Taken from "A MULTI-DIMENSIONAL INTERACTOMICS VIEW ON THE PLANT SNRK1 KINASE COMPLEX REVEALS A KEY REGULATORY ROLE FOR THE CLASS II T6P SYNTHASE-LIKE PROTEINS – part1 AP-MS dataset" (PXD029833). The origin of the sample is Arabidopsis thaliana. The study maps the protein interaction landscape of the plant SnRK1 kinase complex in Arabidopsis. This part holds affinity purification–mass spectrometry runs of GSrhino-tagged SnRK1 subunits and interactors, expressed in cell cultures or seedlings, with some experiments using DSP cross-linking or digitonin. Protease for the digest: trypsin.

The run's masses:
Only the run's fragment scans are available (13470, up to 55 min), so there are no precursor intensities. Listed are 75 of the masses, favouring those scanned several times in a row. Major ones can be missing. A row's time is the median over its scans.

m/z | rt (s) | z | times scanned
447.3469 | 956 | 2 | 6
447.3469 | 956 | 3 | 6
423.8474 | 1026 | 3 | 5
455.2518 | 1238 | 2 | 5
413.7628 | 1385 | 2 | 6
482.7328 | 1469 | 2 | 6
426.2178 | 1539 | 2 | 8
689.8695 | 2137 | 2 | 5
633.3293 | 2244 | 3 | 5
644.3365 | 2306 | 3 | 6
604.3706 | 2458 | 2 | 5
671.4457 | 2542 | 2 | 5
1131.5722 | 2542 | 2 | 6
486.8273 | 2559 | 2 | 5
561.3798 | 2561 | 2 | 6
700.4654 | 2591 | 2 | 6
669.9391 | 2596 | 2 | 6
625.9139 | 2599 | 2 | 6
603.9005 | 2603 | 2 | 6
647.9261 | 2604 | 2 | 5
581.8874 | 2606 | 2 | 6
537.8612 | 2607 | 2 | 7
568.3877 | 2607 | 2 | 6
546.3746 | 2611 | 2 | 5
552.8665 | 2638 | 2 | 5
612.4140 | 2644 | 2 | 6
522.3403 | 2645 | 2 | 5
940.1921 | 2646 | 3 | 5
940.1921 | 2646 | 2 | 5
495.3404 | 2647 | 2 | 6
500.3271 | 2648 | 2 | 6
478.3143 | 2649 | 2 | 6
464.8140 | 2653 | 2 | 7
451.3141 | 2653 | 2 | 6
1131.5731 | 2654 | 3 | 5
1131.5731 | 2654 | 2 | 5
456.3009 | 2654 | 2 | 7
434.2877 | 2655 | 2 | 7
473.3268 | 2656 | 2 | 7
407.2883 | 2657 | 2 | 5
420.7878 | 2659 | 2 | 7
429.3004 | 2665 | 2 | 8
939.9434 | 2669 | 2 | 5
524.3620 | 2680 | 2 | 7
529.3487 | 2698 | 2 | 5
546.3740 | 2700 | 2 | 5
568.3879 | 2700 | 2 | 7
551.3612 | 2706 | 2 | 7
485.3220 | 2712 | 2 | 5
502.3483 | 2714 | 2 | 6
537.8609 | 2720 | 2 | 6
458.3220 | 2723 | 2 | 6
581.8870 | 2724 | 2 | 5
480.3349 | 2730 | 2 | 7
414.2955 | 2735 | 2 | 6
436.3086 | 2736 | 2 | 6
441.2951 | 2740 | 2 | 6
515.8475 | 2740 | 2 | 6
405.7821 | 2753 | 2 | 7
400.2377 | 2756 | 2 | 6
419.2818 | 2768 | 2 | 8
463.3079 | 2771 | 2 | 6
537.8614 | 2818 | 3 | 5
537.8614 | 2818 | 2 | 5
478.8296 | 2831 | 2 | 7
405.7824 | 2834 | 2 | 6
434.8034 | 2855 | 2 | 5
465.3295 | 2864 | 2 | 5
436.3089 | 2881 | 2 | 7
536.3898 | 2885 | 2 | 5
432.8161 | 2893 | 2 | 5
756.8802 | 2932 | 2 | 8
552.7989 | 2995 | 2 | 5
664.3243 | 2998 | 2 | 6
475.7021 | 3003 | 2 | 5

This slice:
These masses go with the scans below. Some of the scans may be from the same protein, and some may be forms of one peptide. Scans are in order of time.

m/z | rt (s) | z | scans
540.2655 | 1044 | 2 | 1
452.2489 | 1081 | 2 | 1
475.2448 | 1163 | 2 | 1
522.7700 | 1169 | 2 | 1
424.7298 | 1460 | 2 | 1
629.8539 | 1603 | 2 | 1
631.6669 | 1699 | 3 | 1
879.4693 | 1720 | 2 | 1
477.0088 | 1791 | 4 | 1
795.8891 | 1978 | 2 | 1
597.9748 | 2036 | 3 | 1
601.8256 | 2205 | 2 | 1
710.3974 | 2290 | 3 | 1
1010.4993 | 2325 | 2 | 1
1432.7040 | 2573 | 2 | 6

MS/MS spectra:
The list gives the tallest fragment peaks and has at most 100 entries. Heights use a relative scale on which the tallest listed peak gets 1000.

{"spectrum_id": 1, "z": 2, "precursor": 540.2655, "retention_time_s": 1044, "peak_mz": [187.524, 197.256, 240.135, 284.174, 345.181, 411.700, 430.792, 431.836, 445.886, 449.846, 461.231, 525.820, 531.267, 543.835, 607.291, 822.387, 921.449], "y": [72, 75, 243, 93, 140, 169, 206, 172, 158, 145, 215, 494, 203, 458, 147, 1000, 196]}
Interpretation: ASVSQGHEHK
Conf.: very strong, 99%
Source protein: PP2A regulatory subunit TAP46 (TAP46, Q8LDQ4)
Peaks accounted for:
240.14 → b3-H2O
284.17 → y2
345.18 → b4
411.70 → y7++
461.23 → y8++
531.27 → prec-H2O++
607.29 → y5
822.39 → y7
921.45 → y8

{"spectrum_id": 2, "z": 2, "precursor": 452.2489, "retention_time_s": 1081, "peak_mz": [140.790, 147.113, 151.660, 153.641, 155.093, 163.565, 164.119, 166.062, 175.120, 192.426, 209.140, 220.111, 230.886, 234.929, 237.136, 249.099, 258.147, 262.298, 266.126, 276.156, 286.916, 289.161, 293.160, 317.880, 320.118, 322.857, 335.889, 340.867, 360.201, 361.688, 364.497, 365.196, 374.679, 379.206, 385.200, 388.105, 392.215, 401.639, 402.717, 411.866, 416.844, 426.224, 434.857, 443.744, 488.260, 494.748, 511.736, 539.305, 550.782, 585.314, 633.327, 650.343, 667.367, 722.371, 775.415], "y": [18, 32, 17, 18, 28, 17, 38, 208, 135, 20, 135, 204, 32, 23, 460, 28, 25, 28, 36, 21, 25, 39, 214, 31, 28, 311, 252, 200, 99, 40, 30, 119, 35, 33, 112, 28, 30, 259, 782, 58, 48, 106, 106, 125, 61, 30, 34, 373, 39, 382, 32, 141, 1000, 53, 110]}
Interpretation: VHQLHNR
Conf.: very strong, 99%
Source protein: hypothetical protein (AT9943_LOCUS14584, A0A7G2F0P1)
Peaks accounted for:
175.12 → y1
209.14 → a2
237.14 → b2
266.13 → int. HQ
289.16 → y2
365.20 → b3
402.72 → y6++
426.22 → y3
539.31 → y4
650.34 → y5-NH3
667.37 → y5

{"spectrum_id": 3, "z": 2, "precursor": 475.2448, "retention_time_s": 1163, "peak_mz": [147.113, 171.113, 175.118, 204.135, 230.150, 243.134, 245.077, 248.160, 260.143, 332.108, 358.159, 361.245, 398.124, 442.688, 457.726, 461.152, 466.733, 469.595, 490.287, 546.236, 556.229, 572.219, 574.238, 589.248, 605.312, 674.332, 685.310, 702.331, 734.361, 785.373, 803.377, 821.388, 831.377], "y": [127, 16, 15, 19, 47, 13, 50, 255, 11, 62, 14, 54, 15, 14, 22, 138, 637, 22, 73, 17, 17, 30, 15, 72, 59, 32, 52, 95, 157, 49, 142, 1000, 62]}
Interpretation: KSEDEITK
Conf.: very strong, 99%
Source protein: Splicing factor 3B subunit 6-like protein (At5g12190, Q9FMP4)
Peaks accounted for:
147.11 → y1
230.15 → y2-H2O
243.13 → int. EI
245.08 → int. ED
248.16 → y2
332.11 → int. SED
358.16 → int. DEI
361.25 → y3
461.15 → int. SEDE
466.73 → prec-NH3++
490.29 → y4
572.22 → b5-NH3
589.25 → b5
605.31 → y5
674.33 → a6
685.31 → b6-NH3
702.33 → b6
734.36 → y6
785.37 → b7-H2O
803.38 → b7
821.39 → y7

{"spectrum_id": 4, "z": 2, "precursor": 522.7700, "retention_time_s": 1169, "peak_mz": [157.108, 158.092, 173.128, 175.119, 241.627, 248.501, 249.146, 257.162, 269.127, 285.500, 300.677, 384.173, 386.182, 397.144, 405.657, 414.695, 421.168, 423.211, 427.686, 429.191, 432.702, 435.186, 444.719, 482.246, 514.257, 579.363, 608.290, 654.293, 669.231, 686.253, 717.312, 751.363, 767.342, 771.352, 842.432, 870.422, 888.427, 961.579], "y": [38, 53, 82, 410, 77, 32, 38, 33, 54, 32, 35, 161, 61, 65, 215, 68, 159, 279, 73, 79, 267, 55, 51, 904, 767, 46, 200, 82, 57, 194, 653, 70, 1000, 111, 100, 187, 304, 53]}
Interpretation: RHENAYVR
Conf.: very strong, 99%
Source protein: Stearoyl-[acyl-carrier-protein] 9-desaturase 6, chloroplastic (S-ACP-DES6, Q84VY3)
Peaks accounted for:
157.11 → y1-H2O
158.09 → y1-NH3
175.12 → y1
257.16 → y2-NH3
269.13 → b4++
386.18 → b6++
423.21 → b3
444.72 → y7++
514.26 → prec-NH3++
608.29 → b5
771.35 → b6
842.43 → a7
870.42 → b7
888.43 → y7

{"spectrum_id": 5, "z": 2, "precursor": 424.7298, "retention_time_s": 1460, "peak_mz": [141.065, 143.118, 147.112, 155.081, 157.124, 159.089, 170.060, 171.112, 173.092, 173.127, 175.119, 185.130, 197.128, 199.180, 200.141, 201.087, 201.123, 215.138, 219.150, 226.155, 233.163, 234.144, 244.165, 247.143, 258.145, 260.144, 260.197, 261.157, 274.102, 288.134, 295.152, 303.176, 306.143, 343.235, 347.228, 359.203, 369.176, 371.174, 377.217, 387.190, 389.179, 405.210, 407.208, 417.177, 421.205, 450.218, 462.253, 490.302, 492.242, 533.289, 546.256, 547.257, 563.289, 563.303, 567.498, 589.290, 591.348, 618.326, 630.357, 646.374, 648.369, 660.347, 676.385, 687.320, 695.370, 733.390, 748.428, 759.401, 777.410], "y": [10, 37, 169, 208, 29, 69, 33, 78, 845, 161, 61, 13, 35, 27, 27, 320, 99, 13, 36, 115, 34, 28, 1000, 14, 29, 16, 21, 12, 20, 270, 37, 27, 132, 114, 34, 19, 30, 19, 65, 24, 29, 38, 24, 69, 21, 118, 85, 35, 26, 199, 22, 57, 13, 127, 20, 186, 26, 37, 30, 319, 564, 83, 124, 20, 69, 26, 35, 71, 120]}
Interpretation: AEGTFVPK
Conf.: very strong, 99%
Source protein: U2 small nuclear ribonucleoprotein B'' (U2B'', O22922)
Peaks accounted for:
147.11 → y1
173.09 → a2
197.13 → int. VP
201.09 → b2
219.15 → int. FV-CO
226.16 → y2-H2O
244.17 → y2
247.14 → int. FV
288.13 → int. GTF-H2O
306.14 → int. GTF
343.24 → y3
405.21 → int. GTFV
490.30 → y4
591.35 → y5
630.36 → y6-H2O
648.37 → y6
759.40 → y7-H2O
777.41 → y7

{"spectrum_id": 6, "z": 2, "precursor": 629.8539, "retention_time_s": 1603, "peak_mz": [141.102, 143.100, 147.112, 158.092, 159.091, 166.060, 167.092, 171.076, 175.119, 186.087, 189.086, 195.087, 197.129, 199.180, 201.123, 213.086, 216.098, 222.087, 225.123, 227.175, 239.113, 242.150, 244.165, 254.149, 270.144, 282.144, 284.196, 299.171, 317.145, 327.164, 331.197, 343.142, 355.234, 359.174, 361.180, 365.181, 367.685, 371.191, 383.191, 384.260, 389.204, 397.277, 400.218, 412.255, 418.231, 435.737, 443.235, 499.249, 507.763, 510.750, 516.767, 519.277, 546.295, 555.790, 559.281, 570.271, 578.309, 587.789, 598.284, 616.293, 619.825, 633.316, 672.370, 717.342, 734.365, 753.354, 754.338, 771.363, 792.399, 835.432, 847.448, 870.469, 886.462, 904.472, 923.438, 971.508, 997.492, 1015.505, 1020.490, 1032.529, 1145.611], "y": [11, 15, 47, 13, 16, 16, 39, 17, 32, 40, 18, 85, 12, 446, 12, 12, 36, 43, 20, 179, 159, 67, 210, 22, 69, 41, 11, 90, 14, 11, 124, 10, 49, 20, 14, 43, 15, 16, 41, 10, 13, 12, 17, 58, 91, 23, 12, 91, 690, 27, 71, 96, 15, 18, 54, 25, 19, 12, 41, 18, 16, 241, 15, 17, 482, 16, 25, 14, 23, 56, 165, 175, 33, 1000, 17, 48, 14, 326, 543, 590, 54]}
Interpretation: LLQGLTNTSSPK
Conf.: very strong, 99%
Source protein: alpha,alpha-trehalose-phosphate synthase (UDP-forming) (AT9943_LOCUS4232, A0A7G2E345)
Peaks accounted for:
147.11 → y1
158.09 → int. QG-CO
171.08 → int. TS-H2O
186.09 → int. QG
189.09 → int. TS
199.18 → a2
216.10 → int. TN
227.18 → b2
242.15 → int. LQ
244.17 → y2
299.17 → int. LQG
317.15 → int. TNT
331.20 → y3
355.23 → b3
359.17 → y7-NH3++
367.69 → y7++
384.26 → a4
400.22 → y4-H2O
412.26 → b4
418.23 → y4
507.76 → y10-H2O++
516.77 → y10++
519.28 → y5
616.29 → y6-NH3
633.32 → y6
717.34 → y7-NH3
734.37 → y7
847.45 → y8
886.46 → y9-H2O
904.47 → y9
1015.51 → y10-NH3
1032.53 → y10
1145.61 → y11

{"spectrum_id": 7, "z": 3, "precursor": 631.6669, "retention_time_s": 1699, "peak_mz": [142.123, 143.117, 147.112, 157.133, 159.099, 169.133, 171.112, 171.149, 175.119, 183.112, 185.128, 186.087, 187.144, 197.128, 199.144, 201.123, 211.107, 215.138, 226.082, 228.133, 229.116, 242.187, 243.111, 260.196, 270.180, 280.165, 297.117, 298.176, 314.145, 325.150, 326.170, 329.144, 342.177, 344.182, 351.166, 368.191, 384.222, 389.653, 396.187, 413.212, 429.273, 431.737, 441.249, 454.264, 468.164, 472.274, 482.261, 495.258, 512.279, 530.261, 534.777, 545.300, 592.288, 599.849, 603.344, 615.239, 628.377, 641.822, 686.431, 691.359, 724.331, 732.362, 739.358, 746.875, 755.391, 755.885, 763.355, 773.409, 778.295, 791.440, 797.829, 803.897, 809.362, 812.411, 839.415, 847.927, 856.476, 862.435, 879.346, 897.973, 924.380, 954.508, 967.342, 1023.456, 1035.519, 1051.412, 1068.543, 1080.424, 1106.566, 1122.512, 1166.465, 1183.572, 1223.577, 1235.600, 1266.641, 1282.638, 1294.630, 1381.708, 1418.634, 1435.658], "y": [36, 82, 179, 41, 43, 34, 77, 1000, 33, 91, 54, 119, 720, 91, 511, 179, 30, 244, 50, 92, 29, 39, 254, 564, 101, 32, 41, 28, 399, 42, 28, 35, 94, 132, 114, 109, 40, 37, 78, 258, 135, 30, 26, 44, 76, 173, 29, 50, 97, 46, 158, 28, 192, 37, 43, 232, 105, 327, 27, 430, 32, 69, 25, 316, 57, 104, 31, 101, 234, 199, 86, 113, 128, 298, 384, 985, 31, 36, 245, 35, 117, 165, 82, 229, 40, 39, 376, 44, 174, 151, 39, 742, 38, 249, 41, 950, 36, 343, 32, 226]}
Interpretation: VVANQVVDNYYRPDLK
Conf.: very strong, 99%
Source protein: Large ribosomal subunit protein eL28y (RPL28C, Q9M0E2)
Peaks accounted for:
143.12 → int. VA-CO
147.11 → y1
171.11 → int. VA
171.15 → a2
186.09 → int. AN
199.14 → b2
201.12 → int. DL-CO
228.13 → int. QV
229.12 → int. DL
242.19 → a3
260.20 → y2
270.18 → b3
314.15 → int. ANQ
326.17 → int. PDL
329.14 → int. VDN
342.18 → int. NQV
384.22 → b4
413.21 → int. VANQ
454.26 → y4-H2O
472.27 → y4
495.26 → b5-NH3
512.28 → b5
534.78 → y8++
592.29 → y9++
628.38 → y5
641.82 → y10++
691.36 → y11++
746.88 → y12-NH3++
755.39 → y12++
791.44 → y6
803.90 → y13-NH3++
812.41 → y13++
839.42 → y14-NH3++
847.93 → y14++
954.51 → y7
1068.54 → y8
1183.57 → y9
1282.64 → y10
1381.71 → y11

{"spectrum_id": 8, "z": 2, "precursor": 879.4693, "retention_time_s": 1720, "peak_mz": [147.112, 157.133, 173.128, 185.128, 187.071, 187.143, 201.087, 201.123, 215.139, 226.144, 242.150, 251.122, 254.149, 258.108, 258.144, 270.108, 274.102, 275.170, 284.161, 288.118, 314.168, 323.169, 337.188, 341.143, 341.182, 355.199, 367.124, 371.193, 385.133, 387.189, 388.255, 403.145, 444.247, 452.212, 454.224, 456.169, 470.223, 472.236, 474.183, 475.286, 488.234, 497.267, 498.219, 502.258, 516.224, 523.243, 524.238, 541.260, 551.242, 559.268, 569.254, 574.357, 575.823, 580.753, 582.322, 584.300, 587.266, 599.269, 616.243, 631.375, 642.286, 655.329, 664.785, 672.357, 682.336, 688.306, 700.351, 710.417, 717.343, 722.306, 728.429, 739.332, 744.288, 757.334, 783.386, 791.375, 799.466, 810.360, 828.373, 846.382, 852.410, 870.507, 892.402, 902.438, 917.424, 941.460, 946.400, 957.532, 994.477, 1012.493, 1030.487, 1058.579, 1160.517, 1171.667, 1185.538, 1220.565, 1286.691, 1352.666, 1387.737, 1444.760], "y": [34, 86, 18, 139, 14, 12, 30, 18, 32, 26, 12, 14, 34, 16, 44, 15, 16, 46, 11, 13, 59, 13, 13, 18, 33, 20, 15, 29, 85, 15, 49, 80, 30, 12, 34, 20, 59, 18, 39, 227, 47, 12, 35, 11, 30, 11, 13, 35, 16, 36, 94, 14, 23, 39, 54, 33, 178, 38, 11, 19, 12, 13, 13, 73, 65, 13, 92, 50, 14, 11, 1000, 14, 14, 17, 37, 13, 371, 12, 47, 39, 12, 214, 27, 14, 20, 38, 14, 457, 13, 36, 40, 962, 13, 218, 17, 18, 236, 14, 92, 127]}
Interpretation: LAEGTDITSAAPGVSLQK
Conf.: very strong, 99%
Source protein: Peroxiredoxin-2F, mitochondrial (PRXIIF, Q9M7T0)
Peaks accounted for:
147.11 → y1
157.13 → a2
173.13 → int. SL-CO
185.13 → b2
187.07 → int. EG
187.14 → int. IT-CO
201.09 → int. AE
201.12 → int. SL
215.14 → int. IT
242.15 → int. LQ
254.15 → int. PGV
258.11 → int. AEG
258.14 → y2-NH3
270.11 → int. EGT-H2O
274.10 → int. GTD
275.17 → y2
288.12 → int. EGT
314.17 → b3
341.18 → int. PGVS
371.19 → b4
387.19 → int. GTDI
388.26 → y3
403.15 → int. EGTD
444.25 → a5
454.22 → b5-H2O
472.24 → b5
475.29 → y4
559.27 → a6
569.25 → b6-H2O
574.36 → y5
582.32 → int. PGVSLQ
587.27 → b6
631.38 → y6
672.36 → a7
682.34 → b7-H2O
700.35 → b7
710.42 → y7-H2O
728.43 → y7
783.39 → b8-H2O
799.47 → y8
870.51 → y9
941.46 → b10-H2O
957.53 → y10
1012.49 → b11-H2O
1058.58 → y11
1171.67 → y12
1286.69 → y13
1352.67 → b15-H2O
1387.74 → y14
1444.76 → y15

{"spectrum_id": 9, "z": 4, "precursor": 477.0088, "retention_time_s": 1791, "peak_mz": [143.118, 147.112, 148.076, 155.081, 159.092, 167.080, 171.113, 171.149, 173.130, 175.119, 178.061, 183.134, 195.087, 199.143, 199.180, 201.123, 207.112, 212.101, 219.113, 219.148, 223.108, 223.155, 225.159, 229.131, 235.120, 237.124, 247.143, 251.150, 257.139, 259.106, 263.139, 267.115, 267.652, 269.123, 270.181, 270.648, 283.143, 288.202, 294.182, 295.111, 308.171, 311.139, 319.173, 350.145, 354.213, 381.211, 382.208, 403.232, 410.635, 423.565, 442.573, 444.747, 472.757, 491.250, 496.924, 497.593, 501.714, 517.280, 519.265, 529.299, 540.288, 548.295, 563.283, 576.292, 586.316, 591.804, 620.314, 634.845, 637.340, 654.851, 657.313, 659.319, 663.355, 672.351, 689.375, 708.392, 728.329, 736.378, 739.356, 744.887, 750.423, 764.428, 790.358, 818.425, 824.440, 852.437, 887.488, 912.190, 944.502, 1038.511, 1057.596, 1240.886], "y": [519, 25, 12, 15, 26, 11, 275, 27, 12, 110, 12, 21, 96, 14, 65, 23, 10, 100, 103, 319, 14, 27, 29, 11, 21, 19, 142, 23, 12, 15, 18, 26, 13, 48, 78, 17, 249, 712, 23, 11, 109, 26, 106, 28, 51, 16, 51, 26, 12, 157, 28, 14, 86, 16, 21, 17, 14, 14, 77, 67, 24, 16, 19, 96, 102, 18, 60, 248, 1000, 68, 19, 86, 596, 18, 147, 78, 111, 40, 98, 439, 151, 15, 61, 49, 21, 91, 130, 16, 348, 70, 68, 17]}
Interpretation: AVVFYGPNIGHIPHDIR
Conf.: very strong, 99%
Source protein: Small ribosomal subunit protein uS4m (RPS4, Q31708)
Peaks accounted for:
143.12 → a2
155.08 → int. GP
171.11 → b2
171.15 → int. VV-CO
175.12 → y1
195.09 → int. GH
199.14 → int. VV
212.10 → int. PN
219.15 → int. VF-CO
223.16 → int. HI-CO
235.12 → int. PH
247.14 → int. VF
251.15 → int. HI
269.12 → int. GPN
270.18 → b3
270.65 → y4++
283.14 → int. FY-CO
288.20 → y2
308.17 → int. IGH
311.14 → int. FY
319.17 → y5++
350.15 → int. PHD
382.21 → int. GPNI
403.23 → y3
423.57 → y11+++
442.57 → y12+++
472.76 → y8++
496.92 → y13+++
519.27 → int. PNIGH
529.30 → y9++
540.29 → y4
586.32 → y10++
620.31 → y5-NH3
634.85 → b12++
637.34 → b6
654.85 → y12-NH3++
663.36 → y12++
736.38 → y13-NH3++
744.89 → y13++
750.42 → y6
818.43 → y14++
887.49 → y7
944.50 → y8
1057.60 → y9

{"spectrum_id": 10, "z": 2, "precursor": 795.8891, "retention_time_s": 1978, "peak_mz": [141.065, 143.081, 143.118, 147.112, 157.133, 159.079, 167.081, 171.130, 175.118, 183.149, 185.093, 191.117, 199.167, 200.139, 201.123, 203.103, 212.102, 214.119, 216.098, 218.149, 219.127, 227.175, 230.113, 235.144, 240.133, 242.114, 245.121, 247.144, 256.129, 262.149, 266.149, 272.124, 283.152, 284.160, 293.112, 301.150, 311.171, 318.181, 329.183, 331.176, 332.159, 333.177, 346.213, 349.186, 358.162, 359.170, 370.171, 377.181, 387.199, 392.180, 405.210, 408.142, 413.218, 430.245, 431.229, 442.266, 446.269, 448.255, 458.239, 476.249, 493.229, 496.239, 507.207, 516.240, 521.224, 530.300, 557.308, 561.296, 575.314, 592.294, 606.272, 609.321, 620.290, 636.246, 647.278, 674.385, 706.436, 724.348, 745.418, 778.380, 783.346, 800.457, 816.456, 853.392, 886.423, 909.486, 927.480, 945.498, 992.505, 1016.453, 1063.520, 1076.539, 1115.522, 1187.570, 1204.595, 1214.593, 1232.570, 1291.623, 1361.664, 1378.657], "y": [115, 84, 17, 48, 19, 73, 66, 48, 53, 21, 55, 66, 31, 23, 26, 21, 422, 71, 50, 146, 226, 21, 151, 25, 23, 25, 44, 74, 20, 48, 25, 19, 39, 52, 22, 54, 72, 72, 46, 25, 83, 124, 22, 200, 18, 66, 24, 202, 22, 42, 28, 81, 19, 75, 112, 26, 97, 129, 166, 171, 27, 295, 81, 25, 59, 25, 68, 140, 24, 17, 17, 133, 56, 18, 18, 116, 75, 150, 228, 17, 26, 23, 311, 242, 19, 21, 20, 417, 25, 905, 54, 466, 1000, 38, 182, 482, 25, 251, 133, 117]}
Interpretation: GTAFVVYEDIYDAK
Conf.: very strong, 99%
Source protein: Splicing factor 3B subunit 6-like protein (At5g12190, Q9FMP4)
Peaks accounted for:
141.07 → b2-H2O
147.11 → y1
200.14 → y2-H2O
201.12 → y2-NH3
212.10 → b3-H2O
218.15 → y2
230.11 → b3
247.14 → int. FV
293.11 → int. YE
318.18 → int. AFV
333.18 → y3
346.21 → int. FVV
349.19 → a4
358.16 → int. EDI
359.17 → b4-H2O
377.18 → b4
392.18 → int. VYE
408.14 → int. YED
448.26 → a5
458.24 → b5-H2O
476.25 → b5
496.24 → y4
507.21 → int. VYED
521.22 → int. YEDI
557.31 → b6-H2O
575.31 → b6
592.29 → y5-NH3
609.32 → y5
724.35 → y6
853.39 → y7
1016.45 → y8
1115.52 → y9
1214.59 → y10
1361.66 → y11

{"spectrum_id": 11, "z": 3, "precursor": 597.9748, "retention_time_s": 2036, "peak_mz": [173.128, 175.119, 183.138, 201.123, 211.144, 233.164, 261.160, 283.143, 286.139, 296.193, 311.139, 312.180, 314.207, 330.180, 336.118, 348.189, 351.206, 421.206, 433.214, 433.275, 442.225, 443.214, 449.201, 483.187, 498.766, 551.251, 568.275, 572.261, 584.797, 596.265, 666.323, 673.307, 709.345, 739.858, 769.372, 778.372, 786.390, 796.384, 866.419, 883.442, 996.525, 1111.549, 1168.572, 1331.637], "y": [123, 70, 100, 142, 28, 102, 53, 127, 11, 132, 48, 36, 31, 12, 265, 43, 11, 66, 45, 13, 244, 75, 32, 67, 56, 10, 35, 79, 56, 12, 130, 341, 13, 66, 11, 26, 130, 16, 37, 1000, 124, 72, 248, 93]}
Interpretation: LSLFYGDLPITEMHR
Conf.: very strong, 99%
Source protein: Small ribosomal subunit protein uS4m (RPS4, Q31708)
Peaks accounted for:
173.13 → a2
175.12 → y1
201.12 → b2
211.14 → int. LP
233.16 → int. LF-CO
261.16 → int. LF
283.14 → int. FY-CO
286.14 → int. GDL
296.19 → b3-H2O
311.14 → int. FY
312.18 → y2
314.21 → b3
330.18 → int. SLF-H2O
336.12 → int. YGD
348.19 → int. SLF
433.21 → y7-H2O++
442.23 → y7++
443.21 → y3
449.20 → int. YGDL
483.19 → int. FYGD
498.77 → y8++
572.26 → y4
584.80 → y10++
666.32 → y11++
673.31 → y5
739.86 → y12++
769.37 → y6-NH3
778.37 → b7-H2O
786.39 → y6
796.38 → b7
866.42 → y7-NH3
883.44 → y7
996.53 → y8
1111.55 → y9
1168.57 → y10
1331.64 → y11

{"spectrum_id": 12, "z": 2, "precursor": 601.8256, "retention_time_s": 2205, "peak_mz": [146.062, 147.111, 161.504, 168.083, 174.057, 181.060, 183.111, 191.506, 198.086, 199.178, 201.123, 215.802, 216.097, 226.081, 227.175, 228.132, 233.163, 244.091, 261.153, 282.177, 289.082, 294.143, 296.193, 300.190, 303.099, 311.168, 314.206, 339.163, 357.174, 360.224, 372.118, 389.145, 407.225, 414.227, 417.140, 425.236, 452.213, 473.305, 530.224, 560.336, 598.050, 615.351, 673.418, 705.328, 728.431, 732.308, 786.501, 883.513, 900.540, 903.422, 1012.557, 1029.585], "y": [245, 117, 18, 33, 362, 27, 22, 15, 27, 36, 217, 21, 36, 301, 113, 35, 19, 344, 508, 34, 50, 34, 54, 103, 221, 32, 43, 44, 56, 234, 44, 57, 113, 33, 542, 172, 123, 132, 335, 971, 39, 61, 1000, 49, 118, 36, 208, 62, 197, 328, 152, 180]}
Interpretation: (+42.01)-MENLISLVNK
Conf.: very strong, 99%
Source protein: Phragmoplastin DRP1A (DRP1A, P42697)
Peaks accounted for:
146.06 → a1
147.11 → y1
174.06 → b1
183.11 → int. IS-H2O
199.18 → int. LI-CO
201.12 → int. IS
216.10 → int. EN-CO
226.08 → int. EN-H2O
227.18 → int. LI
228.13 → int. NL
244.09 → int. EN
261.15 → y2
282.18 → int. SLV-H2O
296.19 → int. LIS-H2O
300.19 → int. SLV
303.10 → b2
314.21 → int. LIS
339.16 → int. ENL-H2O
357.17 → int. ENL
360.22 → y3
389.15 → a3
417.14 → b3
473.31 → y4
530.22 → b4
560.34 → y5
673.42 → y6
786.50 → y7
883.51 → y8-NH3
900.54 → y8
1012.56 → y9-NH3
1029.59 → y9

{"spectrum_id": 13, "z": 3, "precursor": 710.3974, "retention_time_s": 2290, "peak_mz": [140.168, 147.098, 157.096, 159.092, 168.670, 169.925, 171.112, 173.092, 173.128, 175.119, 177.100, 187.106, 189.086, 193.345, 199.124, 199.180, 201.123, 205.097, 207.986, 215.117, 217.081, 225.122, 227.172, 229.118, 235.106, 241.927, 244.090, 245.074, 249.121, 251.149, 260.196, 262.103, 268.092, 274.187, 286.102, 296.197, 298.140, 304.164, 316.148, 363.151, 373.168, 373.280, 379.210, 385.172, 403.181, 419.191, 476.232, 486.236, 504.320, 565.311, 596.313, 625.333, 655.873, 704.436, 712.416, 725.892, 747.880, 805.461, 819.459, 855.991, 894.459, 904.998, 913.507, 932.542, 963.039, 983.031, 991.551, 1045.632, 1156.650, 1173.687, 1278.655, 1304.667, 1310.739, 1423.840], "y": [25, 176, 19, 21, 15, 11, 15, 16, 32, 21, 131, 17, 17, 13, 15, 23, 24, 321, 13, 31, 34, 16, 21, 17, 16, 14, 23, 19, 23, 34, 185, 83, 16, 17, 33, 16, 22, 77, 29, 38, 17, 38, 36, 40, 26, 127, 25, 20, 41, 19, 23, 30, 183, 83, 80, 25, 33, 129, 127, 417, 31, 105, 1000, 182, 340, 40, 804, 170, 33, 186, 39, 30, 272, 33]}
Interpretation: FGVDTSVLHQLLDSIMIIK
Conf.: very strong, 99%
Source protein: Auxin transport protein BIG (BIG, Q9SRU2)
Peaks accounted for:
157.10 → int. GV
173.13 → int. SI-CO
177.10 → a2
187.11 → int. SV
189.09 → int. TS
201.12 → int. SI
205.10 → b2
217.08 → int. DT
229.12 → int. LD
251.15 → int. LH
260.20 → y2
298.14 → int. VDT-H2O
304.16 → b3
316.15 → int. VDT
373.17 → int. GVDT
373.28 → y3
379.21 → int. LHQ
403.18 → int. VDTS
419.19 → b4
504.32 → y4
655.87 → y11++
704.44 → y6
712.42 → y12++
747.88 → b14-H2O++
805.46 → y14++
819.46 → y7
855.99 → y15++
905.00 → y16-NH3++
913.51 → y16++
932.54 → y8
963.04 → y17++
983.03 → b18-H2O++
991.55 → y18++
1045.63 → y9
1156.65 → y10-NH3
1173.69 → y10
1310.74 → y11
1423.84 → y12

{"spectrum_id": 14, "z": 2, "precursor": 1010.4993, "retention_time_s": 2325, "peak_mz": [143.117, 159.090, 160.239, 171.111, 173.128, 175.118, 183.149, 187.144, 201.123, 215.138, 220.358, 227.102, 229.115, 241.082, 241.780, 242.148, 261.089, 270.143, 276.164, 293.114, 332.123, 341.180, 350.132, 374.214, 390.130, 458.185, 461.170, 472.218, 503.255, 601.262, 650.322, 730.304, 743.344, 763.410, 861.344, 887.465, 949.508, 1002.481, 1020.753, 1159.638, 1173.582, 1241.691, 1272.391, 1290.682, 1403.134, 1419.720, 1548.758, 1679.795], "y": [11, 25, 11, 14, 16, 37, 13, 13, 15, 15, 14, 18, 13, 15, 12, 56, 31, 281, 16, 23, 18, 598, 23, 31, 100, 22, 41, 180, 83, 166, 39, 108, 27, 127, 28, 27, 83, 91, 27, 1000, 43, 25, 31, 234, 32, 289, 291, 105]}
Interpretation: (+42.01)-GGLAMEEMPLSVLFEQAR
Conf.: very strong, 99%
Source protein: PP2A regulatory subunit TAP46 (TAP46, Q8LDQ4)
Peaks accounted for:
143.12 → int. GL-CO
171.11 → int. GL
173.13 → int. LS-CO
175.12 → y1
201.12 → int. LS
242.15 → a3
261.09 → int. ME
270.14 → b3
332.12 → int. AME
341.18 → b4
374.21 → y3
390.13 → int. MEE
461.17 → int. AMEE
472.22 → b5
503.26 → y4
601.26 → b6
650.32 → y5
730.30 → b7
763.41 → y6
861.34 → b8
949.51 → y8
1159.64 → y10
1290.68 → y11
1419.72 → y12
1548.76 → y13
1679.80 → y14

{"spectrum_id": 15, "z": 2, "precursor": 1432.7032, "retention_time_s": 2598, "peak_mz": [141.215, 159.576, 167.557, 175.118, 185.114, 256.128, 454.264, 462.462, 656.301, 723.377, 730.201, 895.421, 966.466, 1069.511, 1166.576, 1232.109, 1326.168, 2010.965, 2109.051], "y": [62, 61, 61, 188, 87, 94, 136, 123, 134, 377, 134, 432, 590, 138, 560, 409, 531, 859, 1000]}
Interpretation: no reliable match

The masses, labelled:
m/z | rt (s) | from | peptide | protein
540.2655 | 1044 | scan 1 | ASVSQGHEHK | TAP46
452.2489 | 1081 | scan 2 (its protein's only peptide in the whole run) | VHQLHNR | hypothetical protein (A0A7G2F0P1) (rests on one peptide)
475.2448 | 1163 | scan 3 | KSEDEITK | At5g12190
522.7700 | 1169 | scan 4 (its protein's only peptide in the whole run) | RHENAYVR | S-ACP-DES6 (rests on one peptide)
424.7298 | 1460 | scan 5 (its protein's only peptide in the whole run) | AEGTFVPK | U2B'' (rests on one peptide)
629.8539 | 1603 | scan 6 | LLQGLTNTSSPK | alpha,alpha-trehalose-phosphate synthase (UDP-forming) (A0A7G2E345)
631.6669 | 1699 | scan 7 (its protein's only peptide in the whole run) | VVANQVVDNYYRPDLK | RPL28C (rests on one peptide)
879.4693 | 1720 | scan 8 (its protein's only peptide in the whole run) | LAEGTDITSAAPGVSLQK | PRXIIF (rests on one peptide)
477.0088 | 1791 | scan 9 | AVVFYGPNIGHIPHDIR | RPS4
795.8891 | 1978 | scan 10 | GTAFVVYEDIYDAK | At5g12190
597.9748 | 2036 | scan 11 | LSLFYGDLPITEMHR | RPS4
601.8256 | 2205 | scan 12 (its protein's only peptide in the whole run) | (+42.01)-MENLISLVNK | DRP1A (rests on one peptide)
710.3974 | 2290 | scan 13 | FGVDTSVLHQLLDSIMIIK | BIG
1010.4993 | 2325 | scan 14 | (+42.01)-GGLAMEEMPLSVLFEQAR | TAP46
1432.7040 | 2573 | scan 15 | unknown | -

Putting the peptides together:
- Scans 1 and 14: 2 peptides of PP2A regulatory subunit TAP46 (TAP46, Q8LDQ4). These scans cover residues 2-19 and 279-288 of its 405 residues.
- Scans 3 and 10: 2 peptides of Splicing factor 3B subunit 6-like protein (At5g12190, Q9FMP4). These scans cover residues 58-71 and 105-112 of its 124 residues.
- Scans 9 and 11: 2 peptides of Small ribosomal subunit protein uS4m (RPS4, Q31708). These scans cover residues 75-89 and 328-344 of its 362 residues.